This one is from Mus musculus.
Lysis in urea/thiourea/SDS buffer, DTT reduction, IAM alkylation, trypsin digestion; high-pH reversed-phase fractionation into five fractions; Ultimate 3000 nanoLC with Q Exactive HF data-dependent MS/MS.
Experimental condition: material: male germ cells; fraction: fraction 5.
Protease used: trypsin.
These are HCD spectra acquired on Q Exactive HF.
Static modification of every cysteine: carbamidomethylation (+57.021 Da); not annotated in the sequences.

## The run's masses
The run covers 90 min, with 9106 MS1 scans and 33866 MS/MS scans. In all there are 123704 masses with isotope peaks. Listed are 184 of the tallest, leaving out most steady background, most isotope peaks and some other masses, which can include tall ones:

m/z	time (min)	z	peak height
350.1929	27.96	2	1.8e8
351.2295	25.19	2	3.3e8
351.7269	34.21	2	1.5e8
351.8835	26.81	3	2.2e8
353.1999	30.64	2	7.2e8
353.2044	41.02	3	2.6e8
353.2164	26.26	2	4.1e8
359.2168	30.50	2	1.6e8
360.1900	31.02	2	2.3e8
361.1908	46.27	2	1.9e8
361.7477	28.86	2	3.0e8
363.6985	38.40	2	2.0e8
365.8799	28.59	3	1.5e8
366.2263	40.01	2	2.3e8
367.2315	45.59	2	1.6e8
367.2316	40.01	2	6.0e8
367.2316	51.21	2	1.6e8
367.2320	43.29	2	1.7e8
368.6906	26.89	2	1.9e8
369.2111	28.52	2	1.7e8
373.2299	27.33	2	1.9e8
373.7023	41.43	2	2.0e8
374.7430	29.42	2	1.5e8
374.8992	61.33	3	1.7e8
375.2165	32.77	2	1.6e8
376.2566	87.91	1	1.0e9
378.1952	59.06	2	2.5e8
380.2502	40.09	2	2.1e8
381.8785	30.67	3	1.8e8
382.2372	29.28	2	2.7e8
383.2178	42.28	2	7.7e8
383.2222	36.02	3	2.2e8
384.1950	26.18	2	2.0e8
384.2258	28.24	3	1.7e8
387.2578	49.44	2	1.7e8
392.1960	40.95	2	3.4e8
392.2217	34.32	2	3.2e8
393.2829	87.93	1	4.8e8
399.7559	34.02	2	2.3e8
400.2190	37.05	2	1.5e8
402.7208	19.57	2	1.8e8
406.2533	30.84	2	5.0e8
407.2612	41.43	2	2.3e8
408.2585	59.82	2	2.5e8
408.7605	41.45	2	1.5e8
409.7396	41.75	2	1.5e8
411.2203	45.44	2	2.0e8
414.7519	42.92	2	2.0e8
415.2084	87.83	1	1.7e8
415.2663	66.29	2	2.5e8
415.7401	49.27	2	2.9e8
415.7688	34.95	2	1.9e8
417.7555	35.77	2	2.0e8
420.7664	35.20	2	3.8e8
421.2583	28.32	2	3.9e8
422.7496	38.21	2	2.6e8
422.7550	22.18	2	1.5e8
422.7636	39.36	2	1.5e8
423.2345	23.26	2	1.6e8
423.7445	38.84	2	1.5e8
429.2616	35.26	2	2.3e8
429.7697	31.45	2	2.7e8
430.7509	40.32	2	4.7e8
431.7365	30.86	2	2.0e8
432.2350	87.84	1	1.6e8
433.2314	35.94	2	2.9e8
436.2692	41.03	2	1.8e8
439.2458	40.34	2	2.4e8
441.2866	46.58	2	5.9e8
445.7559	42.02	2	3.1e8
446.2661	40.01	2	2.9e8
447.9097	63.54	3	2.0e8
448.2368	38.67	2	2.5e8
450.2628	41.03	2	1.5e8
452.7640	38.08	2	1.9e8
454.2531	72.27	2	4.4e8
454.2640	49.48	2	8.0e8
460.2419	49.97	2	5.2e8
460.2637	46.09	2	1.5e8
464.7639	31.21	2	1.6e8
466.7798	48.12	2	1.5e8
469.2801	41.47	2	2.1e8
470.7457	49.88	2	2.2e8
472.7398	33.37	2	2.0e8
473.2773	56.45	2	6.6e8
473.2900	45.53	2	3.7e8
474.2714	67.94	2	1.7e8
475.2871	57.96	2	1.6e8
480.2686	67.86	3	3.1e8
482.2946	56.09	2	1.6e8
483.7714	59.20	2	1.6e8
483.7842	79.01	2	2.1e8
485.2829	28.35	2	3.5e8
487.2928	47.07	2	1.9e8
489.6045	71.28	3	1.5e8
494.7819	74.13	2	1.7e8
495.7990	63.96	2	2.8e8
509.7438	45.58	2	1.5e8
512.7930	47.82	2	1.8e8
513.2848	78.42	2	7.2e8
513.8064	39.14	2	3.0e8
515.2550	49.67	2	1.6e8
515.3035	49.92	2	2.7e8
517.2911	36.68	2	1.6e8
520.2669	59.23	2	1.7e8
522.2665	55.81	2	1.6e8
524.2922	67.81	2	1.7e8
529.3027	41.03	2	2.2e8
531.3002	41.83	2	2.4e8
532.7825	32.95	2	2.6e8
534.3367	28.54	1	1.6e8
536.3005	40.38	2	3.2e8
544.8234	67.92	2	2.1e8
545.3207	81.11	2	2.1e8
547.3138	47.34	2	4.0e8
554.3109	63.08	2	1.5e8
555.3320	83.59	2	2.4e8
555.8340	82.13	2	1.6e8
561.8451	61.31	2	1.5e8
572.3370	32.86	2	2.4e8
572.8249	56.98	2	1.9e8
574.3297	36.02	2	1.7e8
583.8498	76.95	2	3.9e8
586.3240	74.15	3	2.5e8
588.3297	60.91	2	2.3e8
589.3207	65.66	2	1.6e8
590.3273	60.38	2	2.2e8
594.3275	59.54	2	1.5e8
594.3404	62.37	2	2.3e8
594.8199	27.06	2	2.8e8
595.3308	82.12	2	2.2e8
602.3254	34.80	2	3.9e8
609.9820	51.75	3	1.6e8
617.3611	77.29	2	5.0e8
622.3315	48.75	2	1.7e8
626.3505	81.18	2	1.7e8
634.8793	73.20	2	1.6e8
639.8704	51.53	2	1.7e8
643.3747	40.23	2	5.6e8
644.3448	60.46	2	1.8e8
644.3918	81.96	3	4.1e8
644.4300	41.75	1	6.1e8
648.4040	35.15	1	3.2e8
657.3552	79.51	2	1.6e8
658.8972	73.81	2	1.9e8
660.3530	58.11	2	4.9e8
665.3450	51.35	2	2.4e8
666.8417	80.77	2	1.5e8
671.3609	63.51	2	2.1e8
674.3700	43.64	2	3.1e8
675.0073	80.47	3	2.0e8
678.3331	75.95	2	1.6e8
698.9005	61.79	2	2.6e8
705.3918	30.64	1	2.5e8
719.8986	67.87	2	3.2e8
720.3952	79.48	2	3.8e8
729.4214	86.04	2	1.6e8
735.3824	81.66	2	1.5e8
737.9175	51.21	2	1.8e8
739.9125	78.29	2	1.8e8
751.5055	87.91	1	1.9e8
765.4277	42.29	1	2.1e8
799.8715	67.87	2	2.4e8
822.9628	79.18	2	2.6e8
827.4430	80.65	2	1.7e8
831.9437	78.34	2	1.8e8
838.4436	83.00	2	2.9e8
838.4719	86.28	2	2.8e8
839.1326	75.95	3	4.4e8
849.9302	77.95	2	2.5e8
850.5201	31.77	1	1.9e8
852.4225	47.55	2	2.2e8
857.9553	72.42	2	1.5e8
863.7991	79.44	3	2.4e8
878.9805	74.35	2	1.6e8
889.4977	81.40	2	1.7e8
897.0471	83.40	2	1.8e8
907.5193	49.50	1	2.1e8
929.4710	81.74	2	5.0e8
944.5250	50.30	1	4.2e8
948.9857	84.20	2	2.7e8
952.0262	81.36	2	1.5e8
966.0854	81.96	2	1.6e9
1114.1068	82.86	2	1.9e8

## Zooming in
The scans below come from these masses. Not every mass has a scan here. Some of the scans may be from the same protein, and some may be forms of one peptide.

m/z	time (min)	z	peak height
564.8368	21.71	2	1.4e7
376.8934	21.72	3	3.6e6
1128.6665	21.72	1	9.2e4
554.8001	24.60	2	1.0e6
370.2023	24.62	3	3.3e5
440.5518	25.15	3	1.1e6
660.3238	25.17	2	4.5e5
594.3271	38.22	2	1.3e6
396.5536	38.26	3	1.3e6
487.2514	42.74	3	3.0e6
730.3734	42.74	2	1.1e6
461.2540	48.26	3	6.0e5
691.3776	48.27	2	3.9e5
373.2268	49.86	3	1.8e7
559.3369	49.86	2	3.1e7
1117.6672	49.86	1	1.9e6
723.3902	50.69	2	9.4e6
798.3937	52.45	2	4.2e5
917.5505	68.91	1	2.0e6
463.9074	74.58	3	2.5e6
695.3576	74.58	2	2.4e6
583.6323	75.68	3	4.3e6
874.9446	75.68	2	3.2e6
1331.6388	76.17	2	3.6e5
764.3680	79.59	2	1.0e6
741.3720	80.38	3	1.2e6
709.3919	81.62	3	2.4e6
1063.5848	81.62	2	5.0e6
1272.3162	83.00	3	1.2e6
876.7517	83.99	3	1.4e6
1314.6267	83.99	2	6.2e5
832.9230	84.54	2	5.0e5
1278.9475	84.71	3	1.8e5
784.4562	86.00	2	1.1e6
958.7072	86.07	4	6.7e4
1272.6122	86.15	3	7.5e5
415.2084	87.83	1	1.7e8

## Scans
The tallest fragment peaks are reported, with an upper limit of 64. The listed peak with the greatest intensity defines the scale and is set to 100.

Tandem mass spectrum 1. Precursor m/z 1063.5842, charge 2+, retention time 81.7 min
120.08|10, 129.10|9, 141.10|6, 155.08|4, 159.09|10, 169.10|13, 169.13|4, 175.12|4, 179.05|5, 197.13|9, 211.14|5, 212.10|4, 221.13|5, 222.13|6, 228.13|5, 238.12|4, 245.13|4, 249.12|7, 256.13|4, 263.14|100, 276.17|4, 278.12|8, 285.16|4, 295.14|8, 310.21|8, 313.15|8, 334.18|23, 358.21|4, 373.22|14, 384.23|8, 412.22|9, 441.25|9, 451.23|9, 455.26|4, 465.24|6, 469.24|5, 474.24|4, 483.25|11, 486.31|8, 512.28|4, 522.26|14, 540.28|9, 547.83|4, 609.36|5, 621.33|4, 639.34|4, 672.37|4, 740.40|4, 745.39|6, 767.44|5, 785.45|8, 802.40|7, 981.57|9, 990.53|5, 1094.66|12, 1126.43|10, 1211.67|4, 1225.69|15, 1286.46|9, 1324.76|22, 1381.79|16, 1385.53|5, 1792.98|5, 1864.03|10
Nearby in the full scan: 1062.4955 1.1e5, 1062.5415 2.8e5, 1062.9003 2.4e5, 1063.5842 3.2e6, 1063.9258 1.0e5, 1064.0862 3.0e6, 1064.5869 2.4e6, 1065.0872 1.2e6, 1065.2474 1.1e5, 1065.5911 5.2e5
Interpretation: LPFKPTTPVIMVGPGTGVAPF
Assignment confidence: 0.99
Source protein: NADPH--cytochrome P450 reductase (Por, P37040)
Fragment ions: 120.08 -> Imm-F; 141.10 -> internal-AP-28; 155.08 -> internal-GP; 169.10 -> internal-AP; 169.13 -> internal-PV-28; 197.13 -> internal-PV; 211.14 -> b2; 212.10 -> internal-GPG; 228.13 -> internal-GVA; 238.12 -> internal-PGT-18; 245.13 -> y2-18; 256.13 -> internal-PGT; 263.14 -> y2; 276.17 -> internal-FK; 310.21 -> internal-PVI; 313.15 -> internal-GPGT; 334.18 -> y3; 358.21 -> b3; 373.22 -> internal-PFK; 412.22 -> internal-PGTGV; 441.25 -> internal-PVIM; 483.25 -> internal-PGTGVA; 486.31 -> b4; 547.83 -> b10^2; 609.36 -> internal-PTTPVI; 672.37 -> internal-PFKPTT; 745.39 -> y8; 767.44 -> b7-18; 785.45 -> b7; 802.40 -> y9; 981.57 -> b9; 1094.66 -> b10; 1225.69 -> b11; 1324.76 -> b12; 1381.79 -> b13; 1792.98 -> b18; 1864.03 -> b19

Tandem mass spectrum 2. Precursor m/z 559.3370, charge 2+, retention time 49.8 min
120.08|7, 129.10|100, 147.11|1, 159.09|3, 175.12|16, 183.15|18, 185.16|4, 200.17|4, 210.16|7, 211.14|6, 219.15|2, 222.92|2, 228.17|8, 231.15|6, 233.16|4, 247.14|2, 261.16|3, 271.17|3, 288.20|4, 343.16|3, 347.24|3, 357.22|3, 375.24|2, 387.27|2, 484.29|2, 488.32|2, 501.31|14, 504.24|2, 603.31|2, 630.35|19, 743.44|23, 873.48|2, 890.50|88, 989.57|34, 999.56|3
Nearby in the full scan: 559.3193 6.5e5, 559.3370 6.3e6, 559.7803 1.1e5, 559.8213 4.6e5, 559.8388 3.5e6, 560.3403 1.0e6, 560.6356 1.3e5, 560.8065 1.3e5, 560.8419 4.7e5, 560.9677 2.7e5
Interpretation: KVAVTMLTVR
Assignment confidence: 0.98
Source protein: fMet-Leu-Phe receptor (Fpr1, P33766)
Fragment ions: 175.12 -> y1; 200.17 -> a2; 210.16 -> b2-18; 211.14 -> b2-17; 228.17 -> b2; 357.22 -> y3-18; 375.24 -> y3; 488.32 -> y4; 630.35 -> b6; 743.44 -> b7; 873.48 -> y8-17; 890.50 -> y8; 989.57 -> y9

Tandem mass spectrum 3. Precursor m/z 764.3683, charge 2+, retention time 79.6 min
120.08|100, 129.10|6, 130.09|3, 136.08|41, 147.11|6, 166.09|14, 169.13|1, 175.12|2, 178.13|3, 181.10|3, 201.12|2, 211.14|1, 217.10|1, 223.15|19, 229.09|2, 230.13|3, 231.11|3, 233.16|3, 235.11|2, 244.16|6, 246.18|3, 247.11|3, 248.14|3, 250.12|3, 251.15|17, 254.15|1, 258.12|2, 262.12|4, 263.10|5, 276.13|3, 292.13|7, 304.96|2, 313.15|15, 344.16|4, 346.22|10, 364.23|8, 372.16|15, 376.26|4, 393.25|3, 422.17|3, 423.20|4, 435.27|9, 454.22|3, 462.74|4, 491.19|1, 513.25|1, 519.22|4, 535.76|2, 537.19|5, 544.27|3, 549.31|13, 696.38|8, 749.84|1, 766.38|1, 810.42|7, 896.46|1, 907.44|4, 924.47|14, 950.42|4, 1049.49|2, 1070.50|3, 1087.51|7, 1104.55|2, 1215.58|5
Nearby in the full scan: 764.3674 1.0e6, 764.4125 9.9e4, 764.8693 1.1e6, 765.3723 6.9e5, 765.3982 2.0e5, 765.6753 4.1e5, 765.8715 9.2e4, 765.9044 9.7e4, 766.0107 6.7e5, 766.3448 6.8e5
Interpretation: HILANFNNYQFF
Assignment confidence: 0.99
Source protein: Translationally-controlled tumor protein (Tpt1, P63028)
Fragment ions: 120.08 -> Imm-F; 136.08 -> Imm-Y; 166.09 -> y1; 223.15 -> a2; 229.09 -> internal-NN; 248.14 -> internal-QF-28; 251.15 -> b2; 262.12 -> internal-NF; 276.13 -> internal-QF; 292.13 -> internal-YQ; 313.15 -> y2; 346.22 -> b3-18; 364.23 -> b3; 423.20 -> y3-18; 435.27 -> b4; 454.22 -> b8-17^2; 462.74 -> b8^2; 535.76 -> b9-17^2; 544.27 -> b9^2; 549.31 -> b5; 696.38 -> b6; 810.42 -> b7; 896.46 -> a8; 907.44 -> b8-17; 924.47 -> b8; 1070.50 -> b9-17; 1215.58 -> b10

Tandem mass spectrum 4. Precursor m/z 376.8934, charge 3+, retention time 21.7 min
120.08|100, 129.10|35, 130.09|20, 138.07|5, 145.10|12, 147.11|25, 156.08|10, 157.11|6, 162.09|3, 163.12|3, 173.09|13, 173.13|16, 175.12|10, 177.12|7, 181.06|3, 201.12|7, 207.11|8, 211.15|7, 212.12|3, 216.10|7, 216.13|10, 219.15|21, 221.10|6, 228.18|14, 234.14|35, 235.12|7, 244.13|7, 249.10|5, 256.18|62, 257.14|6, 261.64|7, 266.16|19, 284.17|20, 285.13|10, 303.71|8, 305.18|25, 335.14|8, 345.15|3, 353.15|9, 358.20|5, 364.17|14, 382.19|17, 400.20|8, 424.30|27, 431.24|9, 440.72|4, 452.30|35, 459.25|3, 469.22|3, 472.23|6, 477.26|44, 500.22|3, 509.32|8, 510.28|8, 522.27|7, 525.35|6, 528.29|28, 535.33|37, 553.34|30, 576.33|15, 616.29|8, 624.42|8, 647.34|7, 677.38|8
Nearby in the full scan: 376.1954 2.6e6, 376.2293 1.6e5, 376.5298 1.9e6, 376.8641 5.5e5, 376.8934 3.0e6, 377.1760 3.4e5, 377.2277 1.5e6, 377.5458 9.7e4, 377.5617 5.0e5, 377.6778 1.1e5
Interpretation: RVPVTVTAASK
Assignment confidence: 0.99
Source protein: G2/mitotic-specific cyclin-B1 (Ccnb1, P24860)
Fragment ions: 120.08 -> b2-17^2; 129.10 -> y1-18; 130.09 -> y1-17; 145.10 -> internal-TA-28; 147.11 -> y1; 173.09 -> internal-TA; 173.13 -> internal-VT-28; 177.12 -> b3^2; 201.12 -> internal-VT; 216.13 -> y2-18; 228.18 -> a2; 234.14 -> y2; 244.13 -> internal-TAA; 256.18 -> b2; 305.18 -> y3; 358.20 -> y4-18; 424.30 -> a4; 452.30 -> b4; 459.25 -> y5-18; 477.26 -> y5; 525.35 -> a5; 535.33 -> b5-18; 553.34 -> b5; 576.33 -> y6; 677.38 -> y7

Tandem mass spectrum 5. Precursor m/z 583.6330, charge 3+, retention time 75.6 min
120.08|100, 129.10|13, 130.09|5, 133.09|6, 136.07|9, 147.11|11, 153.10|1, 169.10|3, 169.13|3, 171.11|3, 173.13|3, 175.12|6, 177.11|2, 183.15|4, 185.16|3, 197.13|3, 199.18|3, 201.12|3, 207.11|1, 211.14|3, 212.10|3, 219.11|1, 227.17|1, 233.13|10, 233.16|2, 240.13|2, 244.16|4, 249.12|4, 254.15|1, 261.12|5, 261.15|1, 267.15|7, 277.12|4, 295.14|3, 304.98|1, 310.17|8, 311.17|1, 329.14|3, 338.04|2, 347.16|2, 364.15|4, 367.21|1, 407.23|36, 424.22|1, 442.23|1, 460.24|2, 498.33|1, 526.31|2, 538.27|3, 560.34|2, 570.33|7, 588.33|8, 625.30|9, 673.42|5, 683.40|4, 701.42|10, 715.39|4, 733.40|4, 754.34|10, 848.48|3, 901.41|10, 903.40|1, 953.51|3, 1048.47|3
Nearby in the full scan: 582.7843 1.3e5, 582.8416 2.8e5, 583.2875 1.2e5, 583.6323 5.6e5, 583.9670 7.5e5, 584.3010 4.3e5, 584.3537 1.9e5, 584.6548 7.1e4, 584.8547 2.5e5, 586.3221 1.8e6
Interpretation: KISATSIFFESMPYK
Assignment confidence: 0.99
Source protein: Serine hydroxymethyltransferase, cytosolic (Shmt1, P50431)
Fragment ions: 120.08 -> Imm-F; 129.10 -> y1-18; 130.09 -> y1-17; 136.07 -> Imm-Y; 147.11 -> y1; 173.13 -> internal-IS-28; 201.12 -> internal-IS; 249.12 -> internal-FE-28; 261.12 -> y4-17^2; 267.15 -> internal-FF-28; 277.12 -> internal-FE; 295.14 -> internal-FF; 310.17 -> y2; 347.16 -> internal-SATS; 364.15 -> internal-FES; 407.23 -> y3; 538.27 -> y4; 560.34 -> a6; 570.33 -> b6-18; 588.33 -> b6; 625.30 -> y5; 673.42 -> a7; 683.40 -> b7-18; 701.42 -> b7; 754.34 -> y6; 848.48 -> b8; 901.41 -> y7; 1048.47 -> y8

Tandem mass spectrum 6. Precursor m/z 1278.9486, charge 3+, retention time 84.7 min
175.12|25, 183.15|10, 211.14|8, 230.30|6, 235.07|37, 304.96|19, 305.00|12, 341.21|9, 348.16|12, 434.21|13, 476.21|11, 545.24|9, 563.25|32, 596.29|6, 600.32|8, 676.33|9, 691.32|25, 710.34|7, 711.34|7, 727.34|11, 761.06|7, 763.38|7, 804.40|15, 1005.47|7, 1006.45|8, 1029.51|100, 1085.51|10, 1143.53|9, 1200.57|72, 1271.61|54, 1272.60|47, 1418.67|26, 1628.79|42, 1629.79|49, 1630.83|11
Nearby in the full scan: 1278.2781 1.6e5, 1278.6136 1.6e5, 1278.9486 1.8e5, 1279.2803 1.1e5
Interpretation: SM(ox)LQSLSQNPDLAAQMMLNNPLFAGNPQLQEQMR selected as M+3
Assignment confidence: 0.85
Alternative assignments: something unlisted, probability 0.15
Source protein: Ubiquilin-1 (Ubqln1, Q8R317)
Fragment ions: 175.12 -> y1; 183.15 -> internal-PL-28; 211.14 -> internal-PL; 235.07 -> b2; 348.16 -> b3; 434.21 -> y3; 476.21 -> b4; 545.24 -> b5-18; 563.25 -> b5; 676.33 -> b6; 691.32 -> y5; 763.38 -> b7; 804.40 -> y6; 1005.47 -> b9; 1029.51 -> y8; 1085.51 -> b10-17; 1200.57 -> y10; 1271.61 -> y11; 1418.67 -> y12; 1628.79 -> y14; 1629.79 -> y14 M+1

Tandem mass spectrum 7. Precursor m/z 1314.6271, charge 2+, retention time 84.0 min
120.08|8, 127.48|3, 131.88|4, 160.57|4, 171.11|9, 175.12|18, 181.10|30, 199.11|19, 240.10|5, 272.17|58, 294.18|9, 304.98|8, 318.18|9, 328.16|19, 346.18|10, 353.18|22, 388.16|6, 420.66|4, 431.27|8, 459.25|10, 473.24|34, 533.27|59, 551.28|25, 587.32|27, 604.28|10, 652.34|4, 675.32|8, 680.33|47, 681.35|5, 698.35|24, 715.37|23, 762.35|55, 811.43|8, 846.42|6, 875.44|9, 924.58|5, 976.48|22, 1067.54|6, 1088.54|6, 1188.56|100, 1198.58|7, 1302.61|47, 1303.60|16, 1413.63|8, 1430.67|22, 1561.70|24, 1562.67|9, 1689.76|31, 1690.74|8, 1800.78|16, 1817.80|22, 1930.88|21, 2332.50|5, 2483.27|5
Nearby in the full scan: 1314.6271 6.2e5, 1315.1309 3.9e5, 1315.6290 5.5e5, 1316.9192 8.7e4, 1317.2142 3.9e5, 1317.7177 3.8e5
Interpretation: (pyro)-QQLPTFLQQMQNPDTLSAMSNPR
Assignment confidence: 0.99
Source protein: Ubiquilin-1 (Ubqln1, Q8R317)
Fragment ions: 120.08 -> Imm-F; 171.11 -> internal-PT-28; 175.12 -> y1; 181.10 -> internal-PT-18; 199.11 -> internal-PT; 240.10 -> b2; 272.17 -> y2; 328.16 -> internal-PTF-18; 346.18 -> internal-PTF; 353.18 -> b3; 388.16 -> internal-QQM; 473.24 -> y4; 533.27 -> b5-18; 551.28 -> b5; 587.32 -> internal-PTFLQ; 604.28 -> y5; 675.32 -> y6; 680.33 -> b6-18; 698.35 -> b6; 715.37 -> internal-PTFLQQ; 762.35 -> y7; 811.43 -> b7; 875.44 -> y8; 976.48 -> y9; 1067.54 -> b9; 1188.56 -> y11; 1198.58 -> b10; 1302.61 -> y12; 1413.63 -> y13-17; 1430.67 -> y13; 1561.70 -> y14; 1689.76 -> y15; 1800.78 -> y16-17; 1817.80 -> y16; 1930.88 -> y17

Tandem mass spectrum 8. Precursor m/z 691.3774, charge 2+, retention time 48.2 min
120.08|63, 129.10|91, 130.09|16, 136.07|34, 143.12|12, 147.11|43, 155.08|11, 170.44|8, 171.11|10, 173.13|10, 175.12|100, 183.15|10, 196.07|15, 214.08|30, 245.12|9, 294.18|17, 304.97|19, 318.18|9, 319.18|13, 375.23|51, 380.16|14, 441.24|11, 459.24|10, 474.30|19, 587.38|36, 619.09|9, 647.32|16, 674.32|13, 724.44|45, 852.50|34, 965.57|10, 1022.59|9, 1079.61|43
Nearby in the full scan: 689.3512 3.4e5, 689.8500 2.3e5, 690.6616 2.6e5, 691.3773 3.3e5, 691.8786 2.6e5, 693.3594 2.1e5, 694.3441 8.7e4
Interpretation: GSSAGGLQHLVSIR
Assignment confidence: 0.99
Source protein: Receptor-type tyrosine-protein phosphatase F (Ptprf, A2A8L5)
Fragment ions: 143.12 -> internal-GL-28; 171.11 -> internal-GL; 175.12 -> y1; 214.08 -> b3-18; 375.23 -> y3; 474.30 -> y4; 587.38 -> y5; 724.44 -> y6; 852.50 -> y7; 965.57 -> y8; 1022.59 -> y9; 1079.61 -> y10

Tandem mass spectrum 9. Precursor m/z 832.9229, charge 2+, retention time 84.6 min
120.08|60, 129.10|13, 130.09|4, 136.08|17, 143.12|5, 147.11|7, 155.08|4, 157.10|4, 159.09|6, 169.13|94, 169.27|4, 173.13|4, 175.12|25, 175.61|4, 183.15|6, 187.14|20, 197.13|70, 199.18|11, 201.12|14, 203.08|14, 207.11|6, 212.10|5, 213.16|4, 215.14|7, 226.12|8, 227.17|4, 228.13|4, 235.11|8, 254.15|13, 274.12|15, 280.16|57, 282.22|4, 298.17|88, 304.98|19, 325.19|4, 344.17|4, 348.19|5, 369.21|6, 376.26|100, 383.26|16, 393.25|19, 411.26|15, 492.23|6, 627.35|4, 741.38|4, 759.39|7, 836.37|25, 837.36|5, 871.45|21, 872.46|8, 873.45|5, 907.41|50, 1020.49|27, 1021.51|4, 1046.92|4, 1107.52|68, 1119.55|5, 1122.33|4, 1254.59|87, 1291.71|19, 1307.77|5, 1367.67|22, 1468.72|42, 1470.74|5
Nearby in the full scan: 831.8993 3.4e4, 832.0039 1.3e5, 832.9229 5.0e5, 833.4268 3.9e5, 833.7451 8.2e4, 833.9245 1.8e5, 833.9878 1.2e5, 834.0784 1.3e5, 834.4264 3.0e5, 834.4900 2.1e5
Interpretation: PVTIFSLATNEMWR
Assignment confidence: 0.99
Source protein: Single-stranded DNA-binding protein, mitochondrial (Ssbp1, Q9CYR0)
Fragment ions: 120.08 -> Imm-F; 159.09 -> Imm-W; 169.13 -> a2; 173.13 -> internal-VT-28; 175.12 -> y1; 187.14 -> internal-TI-28; 197.13 -> b2; 201.12 -> internal-VT; 207.11 -> internal-FS-28; 215.14 -> internal-TI; 235.11 -> internal-FS; 280.16 -> b3-18; 298.17 -> b3; 344.17 -> y2-17; 348.19 -> internal-IFS; 383.26 -> a4; 393.25 -> b4-18; 411.26 -> b4; 492.23 -> y3; 627.35 -> b6-18; 836.37 -> y6; 907.41 -> y7; 1020.49 -> y8; 1107.52 -> y9; 1254.59 -> y10; 1367.67 -> y11; 1468.72 -> y12

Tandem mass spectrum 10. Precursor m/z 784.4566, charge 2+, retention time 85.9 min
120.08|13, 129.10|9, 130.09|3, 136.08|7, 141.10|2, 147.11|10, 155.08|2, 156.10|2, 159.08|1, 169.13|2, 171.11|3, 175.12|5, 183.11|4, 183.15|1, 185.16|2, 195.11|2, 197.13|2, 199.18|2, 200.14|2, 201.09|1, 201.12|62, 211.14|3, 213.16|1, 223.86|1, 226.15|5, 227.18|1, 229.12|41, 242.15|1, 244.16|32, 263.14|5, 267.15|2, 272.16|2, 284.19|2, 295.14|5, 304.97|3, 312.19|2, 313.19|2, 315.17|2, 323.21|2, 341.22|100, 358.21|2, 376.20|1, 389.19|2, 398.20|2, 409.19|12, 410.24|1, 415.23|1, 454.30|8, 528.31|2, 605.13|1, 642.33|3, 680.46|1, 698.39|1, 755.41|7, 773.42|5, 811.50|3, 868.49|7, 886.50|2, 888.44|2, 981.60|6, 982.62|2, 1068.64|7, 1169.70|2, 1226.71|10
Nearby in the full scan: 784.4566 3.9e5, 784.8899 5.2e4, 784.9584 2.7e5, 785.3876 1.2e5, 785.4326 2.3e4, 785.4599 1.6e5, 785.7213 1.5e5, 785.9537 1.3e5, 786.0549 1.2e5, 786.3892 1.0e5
Interpretation: DLLGTSGLMLLLPPK
Assignment confidence: 0.99
Source protein: Germinal-center associated nuclear protein (Mcm3ap, Q9WUU9)
Fragment ions: 129.10 -> y1-18; 130.09 -> y1-17; 147.11 -> y1; 159.08 -> internal-GT; 171.11 -> internal-LG; 183.15 -> internal-LP-28; 195.11 -> internal-PP; 199.18 -> internal-LL-28; 201.12 -> a2; 211.14 -> internal-LP; 226.15 -> y2-18; 227.18 -> internal-LL; 229.12 -> b2; 244.16 -> y2; 272.16 -> internal-LGT; 284.19 -> internal-LLG; 323.21 -> y3-18; 341.22 -> y3; 358.21 -> internal-LML; 415.23 -> internal-GLML; 454.30 -> y4; 680.46 -> y6; 811.50 -> y7; 888.44 -> b9; 981.60 -> y9; 1068.64 -> y10; 1169.70 -> y11; 1226.71 -> y12

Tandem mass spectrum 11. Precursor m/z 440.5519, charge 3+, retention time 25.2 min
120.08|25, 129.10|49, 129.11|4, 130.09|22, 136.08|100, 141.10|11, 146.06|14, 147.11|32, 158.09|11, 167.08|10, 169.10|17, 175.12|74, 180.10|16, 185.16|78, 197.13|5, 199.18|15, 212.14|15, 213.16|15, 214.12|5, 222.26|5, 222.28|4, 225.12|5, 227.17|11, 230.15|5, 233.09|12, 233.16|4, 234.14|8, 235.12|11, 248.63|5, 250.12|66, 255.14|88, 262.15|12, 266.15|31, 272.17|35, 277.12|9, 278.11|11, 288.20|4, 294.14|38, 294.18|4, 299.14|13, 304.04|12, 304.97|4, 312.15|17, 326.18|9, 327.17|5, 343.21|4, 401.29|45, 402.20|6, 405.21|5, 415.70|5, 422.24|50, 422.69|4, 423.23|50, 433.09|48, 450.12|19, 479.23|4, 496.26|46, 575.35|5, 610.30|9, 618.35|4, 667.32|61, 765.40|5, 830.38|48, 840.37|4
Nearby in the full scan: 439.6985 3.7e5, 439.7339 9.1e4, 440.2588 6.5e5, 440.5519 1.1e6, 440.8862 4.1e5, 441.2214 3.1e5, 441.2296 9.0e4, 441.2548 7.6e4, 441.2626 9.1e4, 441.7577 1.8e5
Interpretation: LVNYYGNPHSR
Assignment confidence: 0.99
Source protein: Cysteine desulfurase (Nfs1, Q9Z1J3)
Fragment ions: 129.11 -> Imm-R; 136.08 -> Imm-Y; 158.09 -> y1-17; 175.12 -> y1; 185.16 -> a2; 213.16 -> b2; 248.63 -> y4^2; 262.15 -> y2; 415.70 -> y7^2; 479.23 -> y4-17; 496.26 -> y4; 610.30 -> y5; 667.32 -> y6; 830.38 -> y7

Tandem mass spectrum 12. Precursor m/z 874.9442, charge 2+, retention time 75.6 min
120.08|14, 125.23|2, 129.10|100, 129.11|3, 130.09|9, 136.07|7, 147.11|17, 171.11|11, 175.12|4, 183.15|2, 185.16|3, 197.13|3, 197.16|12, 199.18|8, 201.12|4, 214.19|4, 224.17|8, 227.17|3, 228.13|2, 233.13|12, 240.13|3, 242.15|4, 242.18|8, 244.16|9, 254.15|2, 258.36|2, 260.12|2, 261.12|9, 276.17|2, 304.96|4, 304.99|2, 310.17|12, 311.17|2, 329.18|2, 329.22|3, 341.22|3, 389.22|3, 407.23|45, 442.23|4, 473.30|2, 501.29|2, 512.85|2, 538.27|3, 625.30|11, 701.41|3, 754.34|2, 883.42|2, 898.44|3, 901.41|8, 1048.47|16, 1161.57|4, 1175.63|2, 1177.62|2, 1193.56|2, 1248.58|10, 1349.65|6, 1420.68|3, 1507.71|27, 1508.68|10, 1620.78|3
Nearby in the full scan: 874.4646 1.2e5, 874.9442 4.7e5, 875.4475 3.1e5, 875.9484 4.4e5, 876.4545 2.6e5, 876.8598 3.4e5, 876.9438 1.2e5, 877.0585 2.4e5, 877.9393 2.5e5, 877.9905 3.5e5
Same neutral mass as scan 5, at another charge and at about the same time. The peaks in common include that scan's y1, y2, y3, y4, y5, y6, y7 and y8.
Interpretation: KISATSIFFESMPYK
Assignment confidence: 0.99
Source protein: Serine hydroxymethyltransferase, cytosolic (Shmt1, P50431)
Fragment ions: 120.08 -> Imm-F; 129.10 -> y1-18; 130.09 -> y1-17; 136.07 -> Imm-Y; 147.11 -> y1; 201.12 -> internal-IS; 214.19 -> a2; 224.17 -> b2-18; 233.13 -> internal-PY-28; 242.18 -> b2; 260.12 -> internal-SAT; 261.12 -> internal-PY; 310.17 -> y2; 329.22 -> b3; 389.22 -> y3-18; 407.23 -> y3; 538.27 -> y4; 625.30 -> y5; 701.41 -> b7; 754.34 -> y6; 901.41 -> y7; 1048.47 -> y8; 1161.57 -> y9; 1248.58 -> y10; 1349.65 -> y11; 1420.68 -> y12; 1507.71 -> y13; 1620.78 -> y14

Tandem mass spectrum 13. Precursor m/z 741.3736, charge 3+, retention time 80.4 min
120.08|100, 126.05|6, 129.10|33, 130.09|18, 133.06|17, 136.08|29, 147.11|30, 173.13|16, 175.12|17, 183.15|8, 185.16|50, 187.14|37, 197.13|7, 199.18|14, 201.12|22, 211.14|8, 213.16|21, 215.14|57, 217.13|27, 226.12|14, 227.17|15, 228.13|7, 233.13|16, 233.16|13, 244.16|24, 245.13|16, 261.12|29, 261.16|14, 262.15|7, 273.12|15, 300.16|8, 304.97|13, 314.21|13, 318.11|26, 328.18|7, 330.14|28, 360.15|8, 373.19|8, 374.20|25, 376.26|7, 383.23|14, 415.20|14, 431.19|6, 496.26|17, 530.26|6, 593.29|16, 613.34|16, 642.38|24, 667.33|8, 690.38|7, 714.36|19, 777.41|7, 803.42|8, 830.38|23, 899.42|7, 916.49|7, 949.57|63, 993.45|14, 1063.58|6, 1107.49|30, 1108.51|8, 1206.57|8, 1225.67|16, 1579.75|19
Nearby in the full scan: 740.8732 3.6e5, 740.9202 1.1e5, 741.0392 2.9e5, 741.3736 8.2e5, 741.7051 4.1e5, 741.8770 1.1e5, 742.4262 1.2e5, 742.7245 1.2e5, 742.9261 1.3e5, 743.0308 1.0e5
Compared with scan 11, the neutral mass is about 902.47 Da heavier. Shared peaks include scan 11's y1, y2, y4, y6 and y7.
Interpretation: VLDAMLPYLVNYYGNPHSR
Assignment confidence: 0.90
Source protein: Cysteine desulfurase (Nfs1, Q9Z1J3)
Fragment ions: 136.08 -> Imm-Y; 175.12 -> y1; 185.16 -> a2; 213.16 -> b2; 245.13 -> y2-17; 262.15 -> y2; 300.16 -> internal-LDA; 318.11 -> internal-DAM; 328.18 -> b3; 431.19 -> internal-LDAM; 496.26 -> y4; 530.26 -> b5; 667.33 -> y6; 830.38 -> y7; 993.45 -> y8; 1107.49 -> y9; 1206.57 -> y10; 1579.75 -> y13

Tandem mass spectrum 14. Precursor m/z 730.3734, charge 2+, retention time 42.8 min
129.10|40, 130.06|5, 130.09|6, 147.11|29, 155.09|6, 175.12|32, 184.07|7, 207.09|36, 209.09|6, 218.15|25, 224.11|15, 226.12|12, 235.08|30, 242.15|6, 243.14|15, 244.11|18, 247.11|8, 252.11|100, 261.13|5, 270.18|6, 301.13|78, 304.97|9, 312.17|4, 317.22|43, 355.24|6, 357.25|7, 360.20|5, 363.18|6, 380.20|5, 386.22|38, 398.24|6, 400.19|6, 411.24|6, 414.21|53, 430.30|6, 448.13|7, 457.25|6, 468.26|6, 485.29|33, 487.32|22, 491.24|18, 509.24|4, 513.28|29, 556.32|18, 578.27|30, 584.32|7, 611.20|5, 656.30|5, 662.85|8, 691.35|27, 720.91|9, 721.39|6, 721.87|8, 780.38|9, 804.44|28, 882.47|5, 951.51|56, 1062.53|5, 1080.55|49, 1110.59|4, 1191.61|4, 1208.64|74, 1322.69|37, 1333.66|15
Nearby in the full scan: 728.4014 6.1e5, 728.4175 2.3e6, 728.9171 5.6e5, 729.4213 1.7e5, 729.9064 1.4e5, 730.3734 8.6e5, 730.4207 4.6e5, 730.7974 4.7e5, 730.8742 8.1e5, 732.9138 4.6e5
Interpretation: HNKEFLLSMANR
Assignment confidence: 0.99
Source protein: Peptidyl-prolyl cis-trans isomerase G (Ppig, A2AR02)
Fragment ions: 175.12 -> y1; 224.11 -> a2; 235.08 -> b2-17; 243.14 -> internal-NK; 252.11 -> b2; 360.20 -> y3; 363.18 -> b3-17; 380.20 -> b3; 491.24 -> y4; 509.24 -> b4; 578.27 -> y5; 691.35 -> y6; 721.87 -> parent-17^2; 804.44 -> y7; 882.47 -> b7; 951.51 -> y8; 1062.53 -> y9-18; 1080.55 -> y9; 1191.61 -> y10-17; 1208.64 -> y10; 1322.69 -> y11

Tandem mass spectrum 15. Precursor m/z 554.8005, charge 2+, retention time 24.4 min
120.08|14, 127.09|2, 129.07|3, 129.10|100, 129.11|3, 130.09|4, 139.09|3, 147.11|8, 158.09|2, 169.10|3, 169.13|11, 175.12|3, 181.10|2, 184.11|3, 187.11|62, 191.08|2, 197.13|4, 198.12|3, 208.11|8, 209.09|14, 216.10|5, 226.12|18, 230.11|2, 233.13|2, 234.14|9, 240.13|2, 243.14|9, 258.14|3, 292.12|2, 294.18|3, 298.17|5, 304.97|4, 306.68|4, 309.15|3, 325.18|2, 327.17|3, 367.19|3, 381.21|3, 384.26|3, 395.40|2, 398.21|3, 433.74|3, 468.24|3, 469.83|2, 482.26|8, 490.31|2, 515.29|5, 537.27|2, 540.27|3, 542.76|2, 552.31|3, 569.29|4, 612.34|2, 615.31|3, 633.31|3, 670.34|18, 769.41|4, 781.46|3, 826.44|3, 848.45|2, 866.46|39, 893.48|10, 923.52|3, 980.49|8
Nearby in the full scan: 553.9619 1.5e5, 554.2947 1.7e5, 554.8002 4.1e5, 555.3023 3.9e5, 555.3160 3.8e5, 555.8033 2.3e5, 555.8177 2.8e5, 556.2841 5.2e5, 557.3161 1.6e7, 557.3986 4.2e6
Interpretation: KNPVTSTFSK
Assignment confidence: 0.99
Source protein: 5'-AMP-activated protein kinase catalytic subunit alpha-1 (Prkaa1, Q5EG47)
Fragment ions: 120.08 -> Imm-F; 129.10 -> y1-18; 130.09 -> y1-17; 147.11 -> y1; 226.12 -> b2-17; 234.14 -> y2; 243.14 -> b2; 298.17 -> internal-PVT; 381.21 -> y3; 433.74 -> y8^2; 482.26 -> y4; 569.29 -> y5; 670.34 -> y6; 769.41 -> y7; 848.45 -> y8-18; 866.46 -> y8; 980.49 -> y9

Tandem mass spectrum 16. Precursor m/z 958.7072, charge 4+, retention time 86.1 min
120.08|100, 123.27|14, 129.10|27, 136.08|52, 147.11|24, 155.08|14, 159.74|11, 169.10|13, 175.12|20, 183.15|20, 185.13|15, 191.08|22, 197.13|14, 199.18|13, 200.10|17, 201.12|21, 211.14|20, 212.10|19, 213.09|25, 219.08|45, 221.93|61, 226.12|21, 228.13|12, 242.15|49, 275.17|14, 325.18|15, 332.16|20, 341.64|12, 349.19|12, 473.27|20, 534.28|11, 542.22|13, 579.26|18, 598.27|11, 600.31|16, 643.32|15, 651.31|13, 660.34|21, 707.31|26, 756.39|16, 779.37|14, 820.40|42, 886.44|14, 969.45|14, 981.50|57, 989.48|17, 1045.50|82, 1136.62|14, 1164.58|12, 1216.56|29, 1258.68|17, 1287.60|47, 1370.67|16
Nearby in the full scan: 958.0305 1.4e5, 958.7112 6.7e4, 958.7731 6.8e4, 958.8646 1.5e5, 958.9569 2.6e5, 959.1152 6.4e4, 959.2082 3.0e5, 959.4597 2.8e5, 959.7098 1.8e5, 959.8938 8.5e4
Interpretation: SMLQSLSQNPDLAAQMMLNNPLFAGNPQLQEQM(ox)R
Assignment confidence: 0.90
Source protein: Ubiquilin-1 (Ubqln1, Q8R317)
Fragment ions: 120.08 -> Imm-F; 175.12 -> y1; 191.08 -> a2; 219.08 -> b2; 325.18 -> internal-NPL; 332.16 -> b3; 579.26 -> y4; 600.31 -> internal-PLFAGN; 643.32 -> b6-17; 660.34 -> b6; 707.31 -> y5; 756.39 -> y6-64; 820.40 -> y6; 981.50 -> y8-64; 989.48 -> b9; 1045.50 -> y8; 1216.56 -> y10; 1287.60 -> y11; 1370.67 -> y12-64

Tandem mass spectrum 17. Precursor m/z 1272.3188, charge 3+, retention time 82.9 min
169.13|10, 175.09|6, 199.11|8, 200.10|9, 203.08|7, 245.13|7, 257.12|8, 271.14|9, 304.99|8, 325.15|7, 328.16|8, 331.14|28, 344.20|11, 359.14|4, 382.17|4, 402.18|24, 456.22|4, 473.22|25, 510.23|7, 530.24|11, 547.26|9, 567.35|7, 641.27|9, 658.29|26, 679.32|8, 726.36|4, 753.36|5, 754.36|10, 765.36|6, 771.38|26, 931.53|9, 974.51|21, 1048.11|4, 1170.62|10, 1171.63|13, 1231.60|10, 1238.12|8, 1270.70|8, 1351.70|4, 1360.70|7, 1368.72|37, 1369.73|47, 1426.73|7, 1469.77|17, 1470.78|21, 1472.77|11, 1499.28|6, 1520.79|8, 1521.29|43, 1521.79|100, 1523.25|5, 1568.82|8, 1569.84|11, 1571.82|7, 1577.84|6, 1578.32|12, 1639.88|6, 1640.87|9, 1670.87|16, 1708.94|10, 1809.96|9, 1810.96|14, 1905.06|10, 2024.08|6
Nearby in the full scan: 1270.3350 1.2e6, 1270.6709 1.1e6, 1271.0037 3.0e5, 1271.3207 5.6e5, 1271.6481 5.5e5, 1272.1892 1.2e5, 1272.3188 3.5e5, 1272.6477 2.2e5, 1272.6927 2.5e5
Interpretation: no reliable match

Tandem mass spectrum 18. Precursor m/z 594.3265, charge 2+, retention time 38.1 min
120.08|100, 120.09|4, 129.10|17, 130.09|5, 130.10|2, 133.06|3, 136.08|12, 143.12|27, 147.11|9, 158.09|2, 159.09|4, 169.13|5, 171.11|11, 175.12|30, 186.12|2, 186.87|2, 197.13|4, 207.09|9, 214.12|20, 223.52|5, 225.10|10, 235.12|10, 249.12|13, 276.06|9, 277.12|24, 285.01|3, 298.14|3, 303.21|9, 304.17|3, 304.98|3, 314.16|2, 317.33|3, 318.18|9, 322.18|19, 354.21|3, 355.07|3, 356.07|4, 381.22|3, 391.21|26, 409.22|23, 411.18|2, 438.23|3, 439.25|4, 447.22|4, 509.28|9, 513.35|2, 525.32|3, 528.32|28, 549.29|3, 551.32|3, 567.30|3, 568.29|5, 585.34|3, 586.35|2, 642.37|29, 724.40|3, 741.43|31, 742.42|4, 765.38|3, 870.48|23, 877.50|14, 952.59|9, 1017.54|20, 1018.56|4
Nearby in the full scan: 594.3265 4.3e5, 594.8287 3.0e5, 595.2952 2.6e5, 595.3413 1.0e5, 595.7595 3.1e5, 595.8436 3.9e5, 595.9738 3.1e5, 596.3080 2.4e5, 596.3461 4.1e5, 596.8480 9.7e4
Interpretation: GLFEVNPQKR
Assignment confidence: 0.99
Source protein: Adipocyte plasma membrane-associated protein (Apmap, Q9D7N9)
Fragment ions: 120.08 -> Imm-F; 143.12 -> a2; 158.09 -> y1-17; 171.11 -> b2; 175.12 -> y1; 186.12 -> internal-VN-28; 214.12 -> internal-VN; 249.12 -> internal-FE-28; 277.12 -> internal-FE; 303.21 -> y2; 318.18 -> b3; 354.21 -> internal-PQK; 447.22 -> b4; 509.28 -> y8^2; 528.32 -> y4; 642.37 -> y5; 724.40 -> y6-17; 741.43 -> y6; 870.48 -> y7; 1017.54 -> y8

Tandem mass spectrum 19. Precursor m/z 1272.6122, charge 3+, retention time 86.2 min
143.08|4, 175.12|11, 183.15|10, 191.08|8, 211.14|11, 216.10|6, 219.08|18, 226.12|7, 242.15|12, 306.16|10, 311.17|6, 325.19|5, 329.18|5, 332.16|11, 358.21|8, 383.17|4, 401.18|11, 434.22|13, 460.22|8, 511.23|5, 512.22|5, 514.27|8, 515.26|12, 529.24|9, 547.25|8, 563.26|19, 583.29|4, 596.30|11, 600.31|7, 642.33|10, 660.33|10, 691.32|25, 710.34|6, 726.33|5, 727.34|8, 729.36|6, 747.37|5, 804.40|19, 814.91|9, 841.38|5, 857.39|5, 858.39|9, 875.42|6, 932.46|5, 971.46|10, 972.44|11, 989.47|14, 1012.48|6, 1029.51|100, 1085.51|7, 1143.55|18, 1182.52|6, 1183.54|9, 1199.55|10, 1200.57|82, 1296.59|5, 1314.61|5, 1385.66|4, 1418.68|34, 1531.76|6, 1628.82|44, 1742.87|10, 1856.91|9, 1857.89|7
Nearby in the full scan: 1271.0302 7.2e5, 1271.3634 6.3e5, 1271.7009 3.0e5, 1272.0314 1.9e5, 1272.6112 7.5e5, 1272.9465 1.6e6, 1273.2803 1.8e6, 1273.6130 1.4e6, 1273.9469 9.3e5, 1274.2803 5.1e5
Relative to scan 16, the neutral mass is about 15.98 Da lighter. The peaks in common include scan 16's b2, b3, b6, b9 and y1. Shifted by that mass: scan 16's y4 to 563.26, y5 to 691.32, y8 to 1029.51, y10 to 1200.57.
Interpretation: SMLQSLSQNPDLAAQMMLNNPLFAGNPQLQEQMR
Assignment confidence: 0.99
Source protein: Ubiquilin-1 (Ubqln1, Q8R317)
Fragment ions: 143.08 -> internal-AA; 175.12 -> y1; 183.15 -> internal-PL-28; 191.08 -> a2; 211.14 -> internal-PL; 216.10 -> internal-QS; 219.08 -> b2; 226.12 -> internal-PQ; 242.15 -> internal-LQ; 306.16 -> y2; 311.17 -> internal-LQS-18; 325.19 -> internal-NPL; 329.18 -> internal-LQS; 332.16 -> b3; 358.21 -> internal-PLF; 434.22 -> y3; 460.22 -> b4; 515.26 -> y8^2; 529.24 -> b5-18; 547.25 -> b5; 563.26 -> y4; 596.30 -> internal-PQLQE; 600.31 -> internal-PLFAGN; 642.33 -> b6-18; 660.33 -> b6; 691.32 -> y5; 729.36 -> b7-18; 747.37 -> b7; 804.40 -> y6; 814.91 -> y14^2; 875.42 -> b8; 932.46 -> y7; 971.46 -> b9-18; 972.44 -> b9-17; 989.47 -> b9; 1012.48 -> y8-17; 1029.51 -> y8; 1143.55 -> y9; 1183.54 -> b11-18; 1200.57 -> y10; 1385.66 -> b13; 1418.68 -> y12; 1531.76 -> y13; 1628.82 -> y14; 1742.87 -> y15; 1856.91 -> y16

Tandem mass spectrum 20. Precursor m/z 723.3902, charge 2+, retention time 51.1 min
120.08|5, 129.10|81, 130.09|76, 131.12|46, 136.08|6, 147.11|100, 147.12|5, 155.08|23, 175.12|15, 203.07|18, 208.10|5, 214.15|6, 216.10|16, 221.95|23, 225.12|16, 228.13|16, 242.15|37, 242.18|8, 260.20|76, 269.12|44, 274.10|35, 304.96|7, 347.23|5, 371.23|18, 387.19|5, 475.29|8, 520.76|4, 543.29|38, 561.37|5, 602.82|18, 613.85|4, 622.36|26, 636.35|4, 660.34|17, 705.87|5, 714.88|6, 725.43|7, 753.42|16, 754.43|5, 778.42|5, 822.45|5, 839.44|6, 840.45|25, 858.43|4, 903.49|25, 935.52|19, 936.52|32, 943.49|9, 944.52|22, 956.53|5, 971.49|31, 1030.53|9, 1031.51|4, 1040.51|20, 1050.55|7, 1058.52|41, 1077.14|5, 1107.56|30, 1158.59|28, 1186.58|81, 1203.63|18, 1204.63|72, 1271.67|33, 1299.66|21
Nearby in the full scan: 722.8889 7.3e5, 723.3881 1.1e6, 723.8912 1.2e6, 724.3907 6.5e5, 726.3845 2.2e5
Interpretation: SDALRPLSMSQLK
Assignment confidence: 0.99
Source protein: DNA repair and recombination protein RAD54B (Rad54b, Q6PFE3)
Fragment ions: 129.10 -> y1-18; 130.09 -> y1-17; 147.11 -> y1; 203.07 -> b2; 214.15 -> internal-QL-28; 216.10 -> internal-SQ; 242.15 -> internal-QL; 242.18 -> y2-18; 260.20 -> y2; 274.10 -> b3; 371.23 -> y3-17; 387.19 -> b4; 475.29 -> y4; 520.76 -> b10-18^2; 543.29 -> b5; 613.85 -> y11-17^2; 622.36 -> y11^2; 714.88 -> parent-17^2; 725.43 -> a7; 753.42 -> b7; 822.45 -> b8-18; 840.45 -> b8; 903.49 -> y8; 971.49 -> b9; 1030.53 -> a10; 1040.51 -> b10-18; 1058.52 -> b10; 1158.59 -> a11; 1186.58 -> b11; 1271.67 -> a12; 1299.66 -> b12

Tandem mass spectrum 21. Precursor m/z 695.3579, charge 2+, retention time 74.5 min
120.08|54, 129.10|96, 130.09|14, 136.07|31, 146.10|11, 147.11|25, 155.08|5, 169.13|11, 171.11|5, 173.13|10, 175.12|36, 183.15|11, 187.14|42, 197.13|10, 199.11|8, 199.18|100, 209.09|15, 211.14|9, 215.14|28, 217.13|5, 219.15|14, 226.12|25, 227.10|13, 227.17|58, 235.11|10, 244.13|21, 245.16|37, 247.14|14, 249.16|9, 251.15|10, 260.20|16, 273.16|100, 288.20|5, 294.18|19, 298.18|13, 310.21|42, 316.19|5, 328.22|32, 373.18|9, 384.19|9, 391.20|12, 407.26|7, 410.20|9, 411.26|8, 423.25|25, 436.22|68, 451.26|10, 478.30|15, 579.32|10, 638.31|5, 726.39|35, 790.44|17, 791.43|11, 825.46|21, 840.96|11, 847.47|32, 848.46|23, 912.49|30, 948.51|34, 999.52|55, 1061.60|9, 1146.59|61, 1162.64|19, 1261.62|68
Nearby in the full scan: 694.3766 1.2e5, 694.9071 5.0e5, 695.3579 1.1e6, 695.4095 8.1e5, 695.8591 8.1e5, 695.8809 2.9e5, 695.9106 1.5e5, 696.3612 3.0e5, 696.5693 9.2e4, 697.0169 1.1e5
Interpretation: KDFSSVFQYLR
Assignment confidence: 0.99
Source protein: 3-hydroxyisobutyrate dehydrogenase, mitochondrial (Hibadh, Q99L13)
Fragment ions: 120.08 -> Imm-F; 136.07 -> Imm-Y; 175.12 -> y1; 226.12 -> b2-18; 227.10 -> b2-17; 244.13 -> b2; 288.20 -> y2; 373.18 -> b3-18; 391.20 -> b3; 451.26 -> y3; 579.32 -> y4; 726.39 -> y5; 825.46 -> y6; 912.49 -> y7; 999.52 -> y8; 1146.59 -> y9; 1261.62 -> y10

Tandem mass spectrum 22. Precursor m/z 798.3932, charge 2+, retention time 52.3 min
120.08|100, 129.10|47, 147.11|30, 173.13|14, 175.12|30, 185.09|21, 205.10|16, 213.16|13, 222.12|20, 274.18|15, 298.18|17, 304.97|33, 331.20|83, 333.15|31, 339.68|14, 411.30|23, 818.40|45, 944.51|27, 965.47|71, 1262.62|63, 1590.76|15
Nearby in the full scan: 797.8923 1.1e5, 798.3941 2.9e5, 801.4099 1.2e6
Interpretation: FGQPSLFGQNSTPSK selected as M+1
Assignment confidence: 0.90
Source protein: Germinal-center associated nuclear protein (Mcm3ap, Q9WUU9)
Fragment ions: 120.08 -> Imm-F; 129.10 -> y1-18; 147.11 -> y1; 185.09 -> internal-PS; 205.10 -> b2; 298.18 -> internal-PSL; 331.20 -> y3; 333.15 -> b3; 818.40 -> y8; 965.47 -> y9; 1262.62 -> y12

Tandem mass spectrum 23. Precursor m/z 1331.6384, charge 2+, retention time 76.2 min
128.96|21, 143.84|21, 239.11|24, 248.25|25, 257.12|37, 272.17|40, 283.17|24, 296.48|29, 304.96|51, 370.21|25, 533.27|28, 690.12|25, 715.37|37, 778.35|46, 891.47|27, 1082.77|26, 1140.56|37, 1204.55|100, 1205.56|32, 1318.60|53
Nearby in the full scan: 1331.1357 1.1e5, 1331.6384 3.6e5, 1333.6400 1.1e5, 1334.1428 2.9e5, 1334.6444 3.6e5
Interpretation: QQLPTFLQQMQNPDTLSAM(ox)SNPR selected as M+1
Assignment confidence: 0.90
Source protein: Ubiquilin-1 (Ubqln1, Q8R317)
Fragment ions: 239.11 -> b2-18; 257.12 -> b2; 272.17 -> y2; 370.21 -> b3; 715.37 -> b6; 778.35 -> y7; 1140.56 -> y11-64; 1204.55 -> y11; 1318.60 -> y12

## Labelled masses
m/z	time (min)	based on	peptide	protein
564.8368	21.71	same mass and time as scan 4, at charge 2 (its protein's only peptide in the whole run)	RVPVTVTAASK	Ccnb1 (rests on one peptide)
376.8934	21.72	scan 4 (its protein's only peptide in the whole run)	RVPVTVTAASK	Ccnb1 (rests on one peptide)
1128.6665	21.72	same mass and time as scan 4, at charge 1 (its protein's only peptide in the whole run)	RVPVTVTAASK	Ccnb1 (rests on one peptide)
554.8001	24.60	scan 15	KNPVTSTFSK	Prkaa1
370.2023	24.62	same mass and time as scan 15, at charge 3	KNPVTSTFSK	Prkaa1
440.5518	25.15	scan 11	LVNYYGNPHSR	Nfs1
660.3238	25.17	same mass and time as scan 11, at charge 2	LVNYYGNPHSR	Nfs1
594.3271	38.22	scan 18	GLFEVNPQKR	Apmap
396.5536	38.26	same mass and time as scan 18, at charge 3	GLFEVNPQKR	Apmap
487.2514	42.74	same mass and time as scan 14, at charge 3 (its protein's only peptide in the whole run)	HNKEFLLSMANR	Ppig (rests on one peptide)
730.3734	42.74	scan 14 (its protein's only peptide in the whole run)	HNKEFLLSMANR	Ppig (rests on one peptide)
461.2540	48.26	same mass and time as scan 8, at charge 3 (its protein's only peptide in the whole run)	GSSAGGLQHLVSIR	Ptprf (rests on one peptide)
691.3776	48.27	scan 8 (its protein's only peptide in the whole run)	GSSAGGLQHLVSIR	Ptprf (rests on one peptide)
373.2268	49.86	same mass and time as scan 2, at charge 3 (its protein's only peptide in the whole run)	KVAVTMLTVR	Fpr1 (rests on one peptide)
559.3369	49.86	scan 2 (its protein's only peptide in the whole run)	KVAVTMLTVR	Fpr1 (rests on one peptide)
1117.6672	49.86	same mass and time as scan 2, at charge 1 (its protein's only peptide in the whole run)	KVAVTMLTVR	Fpr1 (rests on one peptide)
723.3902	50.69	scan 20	SDALRPLSMSQLK	Rad54b
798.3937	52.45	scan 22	FGQPSLFGQNSTPSK selected as M+1	Mcm3ap
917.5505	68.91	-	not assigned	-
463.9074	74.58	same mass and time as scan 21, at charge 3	KDFSSVFQYLR	Hibadh
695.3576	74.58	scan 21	KDFSSVFQYLR	Hibadh
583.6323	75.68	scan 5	KISATSIFFESMPYK	Shmt1
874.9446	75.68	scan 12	KISATSIFFESMPYK	Shmt1
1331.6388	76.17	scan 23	QQLPTFLQQMQNPDTLSAM(ox)SNPR selected as M+1	Ubqln1
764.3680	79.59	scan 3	HILANFNNYQFF	Tpt1
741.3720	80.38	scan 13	VLDAMLPYLVNYYGNPHSR	Nfs1
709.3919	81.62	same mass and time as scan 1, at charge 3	LPFKPTTPVIMVGPGTGVAPF	Por
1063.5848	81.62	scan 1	LPFKPTTPVIMVGPGTGVAPF	Por
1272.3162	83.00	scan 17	not assigned	-
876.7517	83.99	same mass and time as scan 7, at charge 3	(pyro)-QQLPTFLQQMQNPDTLSAMSNPR	Ubqln1
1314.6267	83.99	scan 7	(pyro)-QQLPTFLQQMQNPDTLSAMSNPR	Ubqln1
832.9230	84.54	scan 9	PVTIFSLATNEMWR	Ssbp1
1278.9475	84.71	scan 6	SM(ox)LQSLSQNPDLAAQMMLNNPLFAGNPQLQEQMR selected as M+3	Ubqln1
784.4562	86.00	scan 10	DLLGTSGLMLLLPPK	Mcm3ap
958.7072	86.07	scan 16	SMLQSLSQNPDLAAQMMLNNPLFAGNPQLQEQM(ox)R	Ubqln1
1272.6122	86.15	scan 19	SMLQSLSQNPDLAAQMMLNNPLFAGNPQLQEQMR	Ubqln1
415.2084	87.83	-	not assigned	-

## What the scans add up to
- Scans 6, 7, 16, 19 and 23: 2 peptides of Ubiquilin-1 (Ubqln1, Q8R317). These scans cover residues 396-452 of its 582 residues.
- Scans 10 and 22: 2 peptides of Germinal-center associated nuclear protein (Mcm3ap, Q9WUU9). These scans cover residues 33-47 and 1441-1455 of its 1971 residues.
- Scans 11 and 13: 2 peptides of Cysteine desulfurase (Nfs1, Q9Z1J3). These scans cover residues 75-93 of its 459 residues.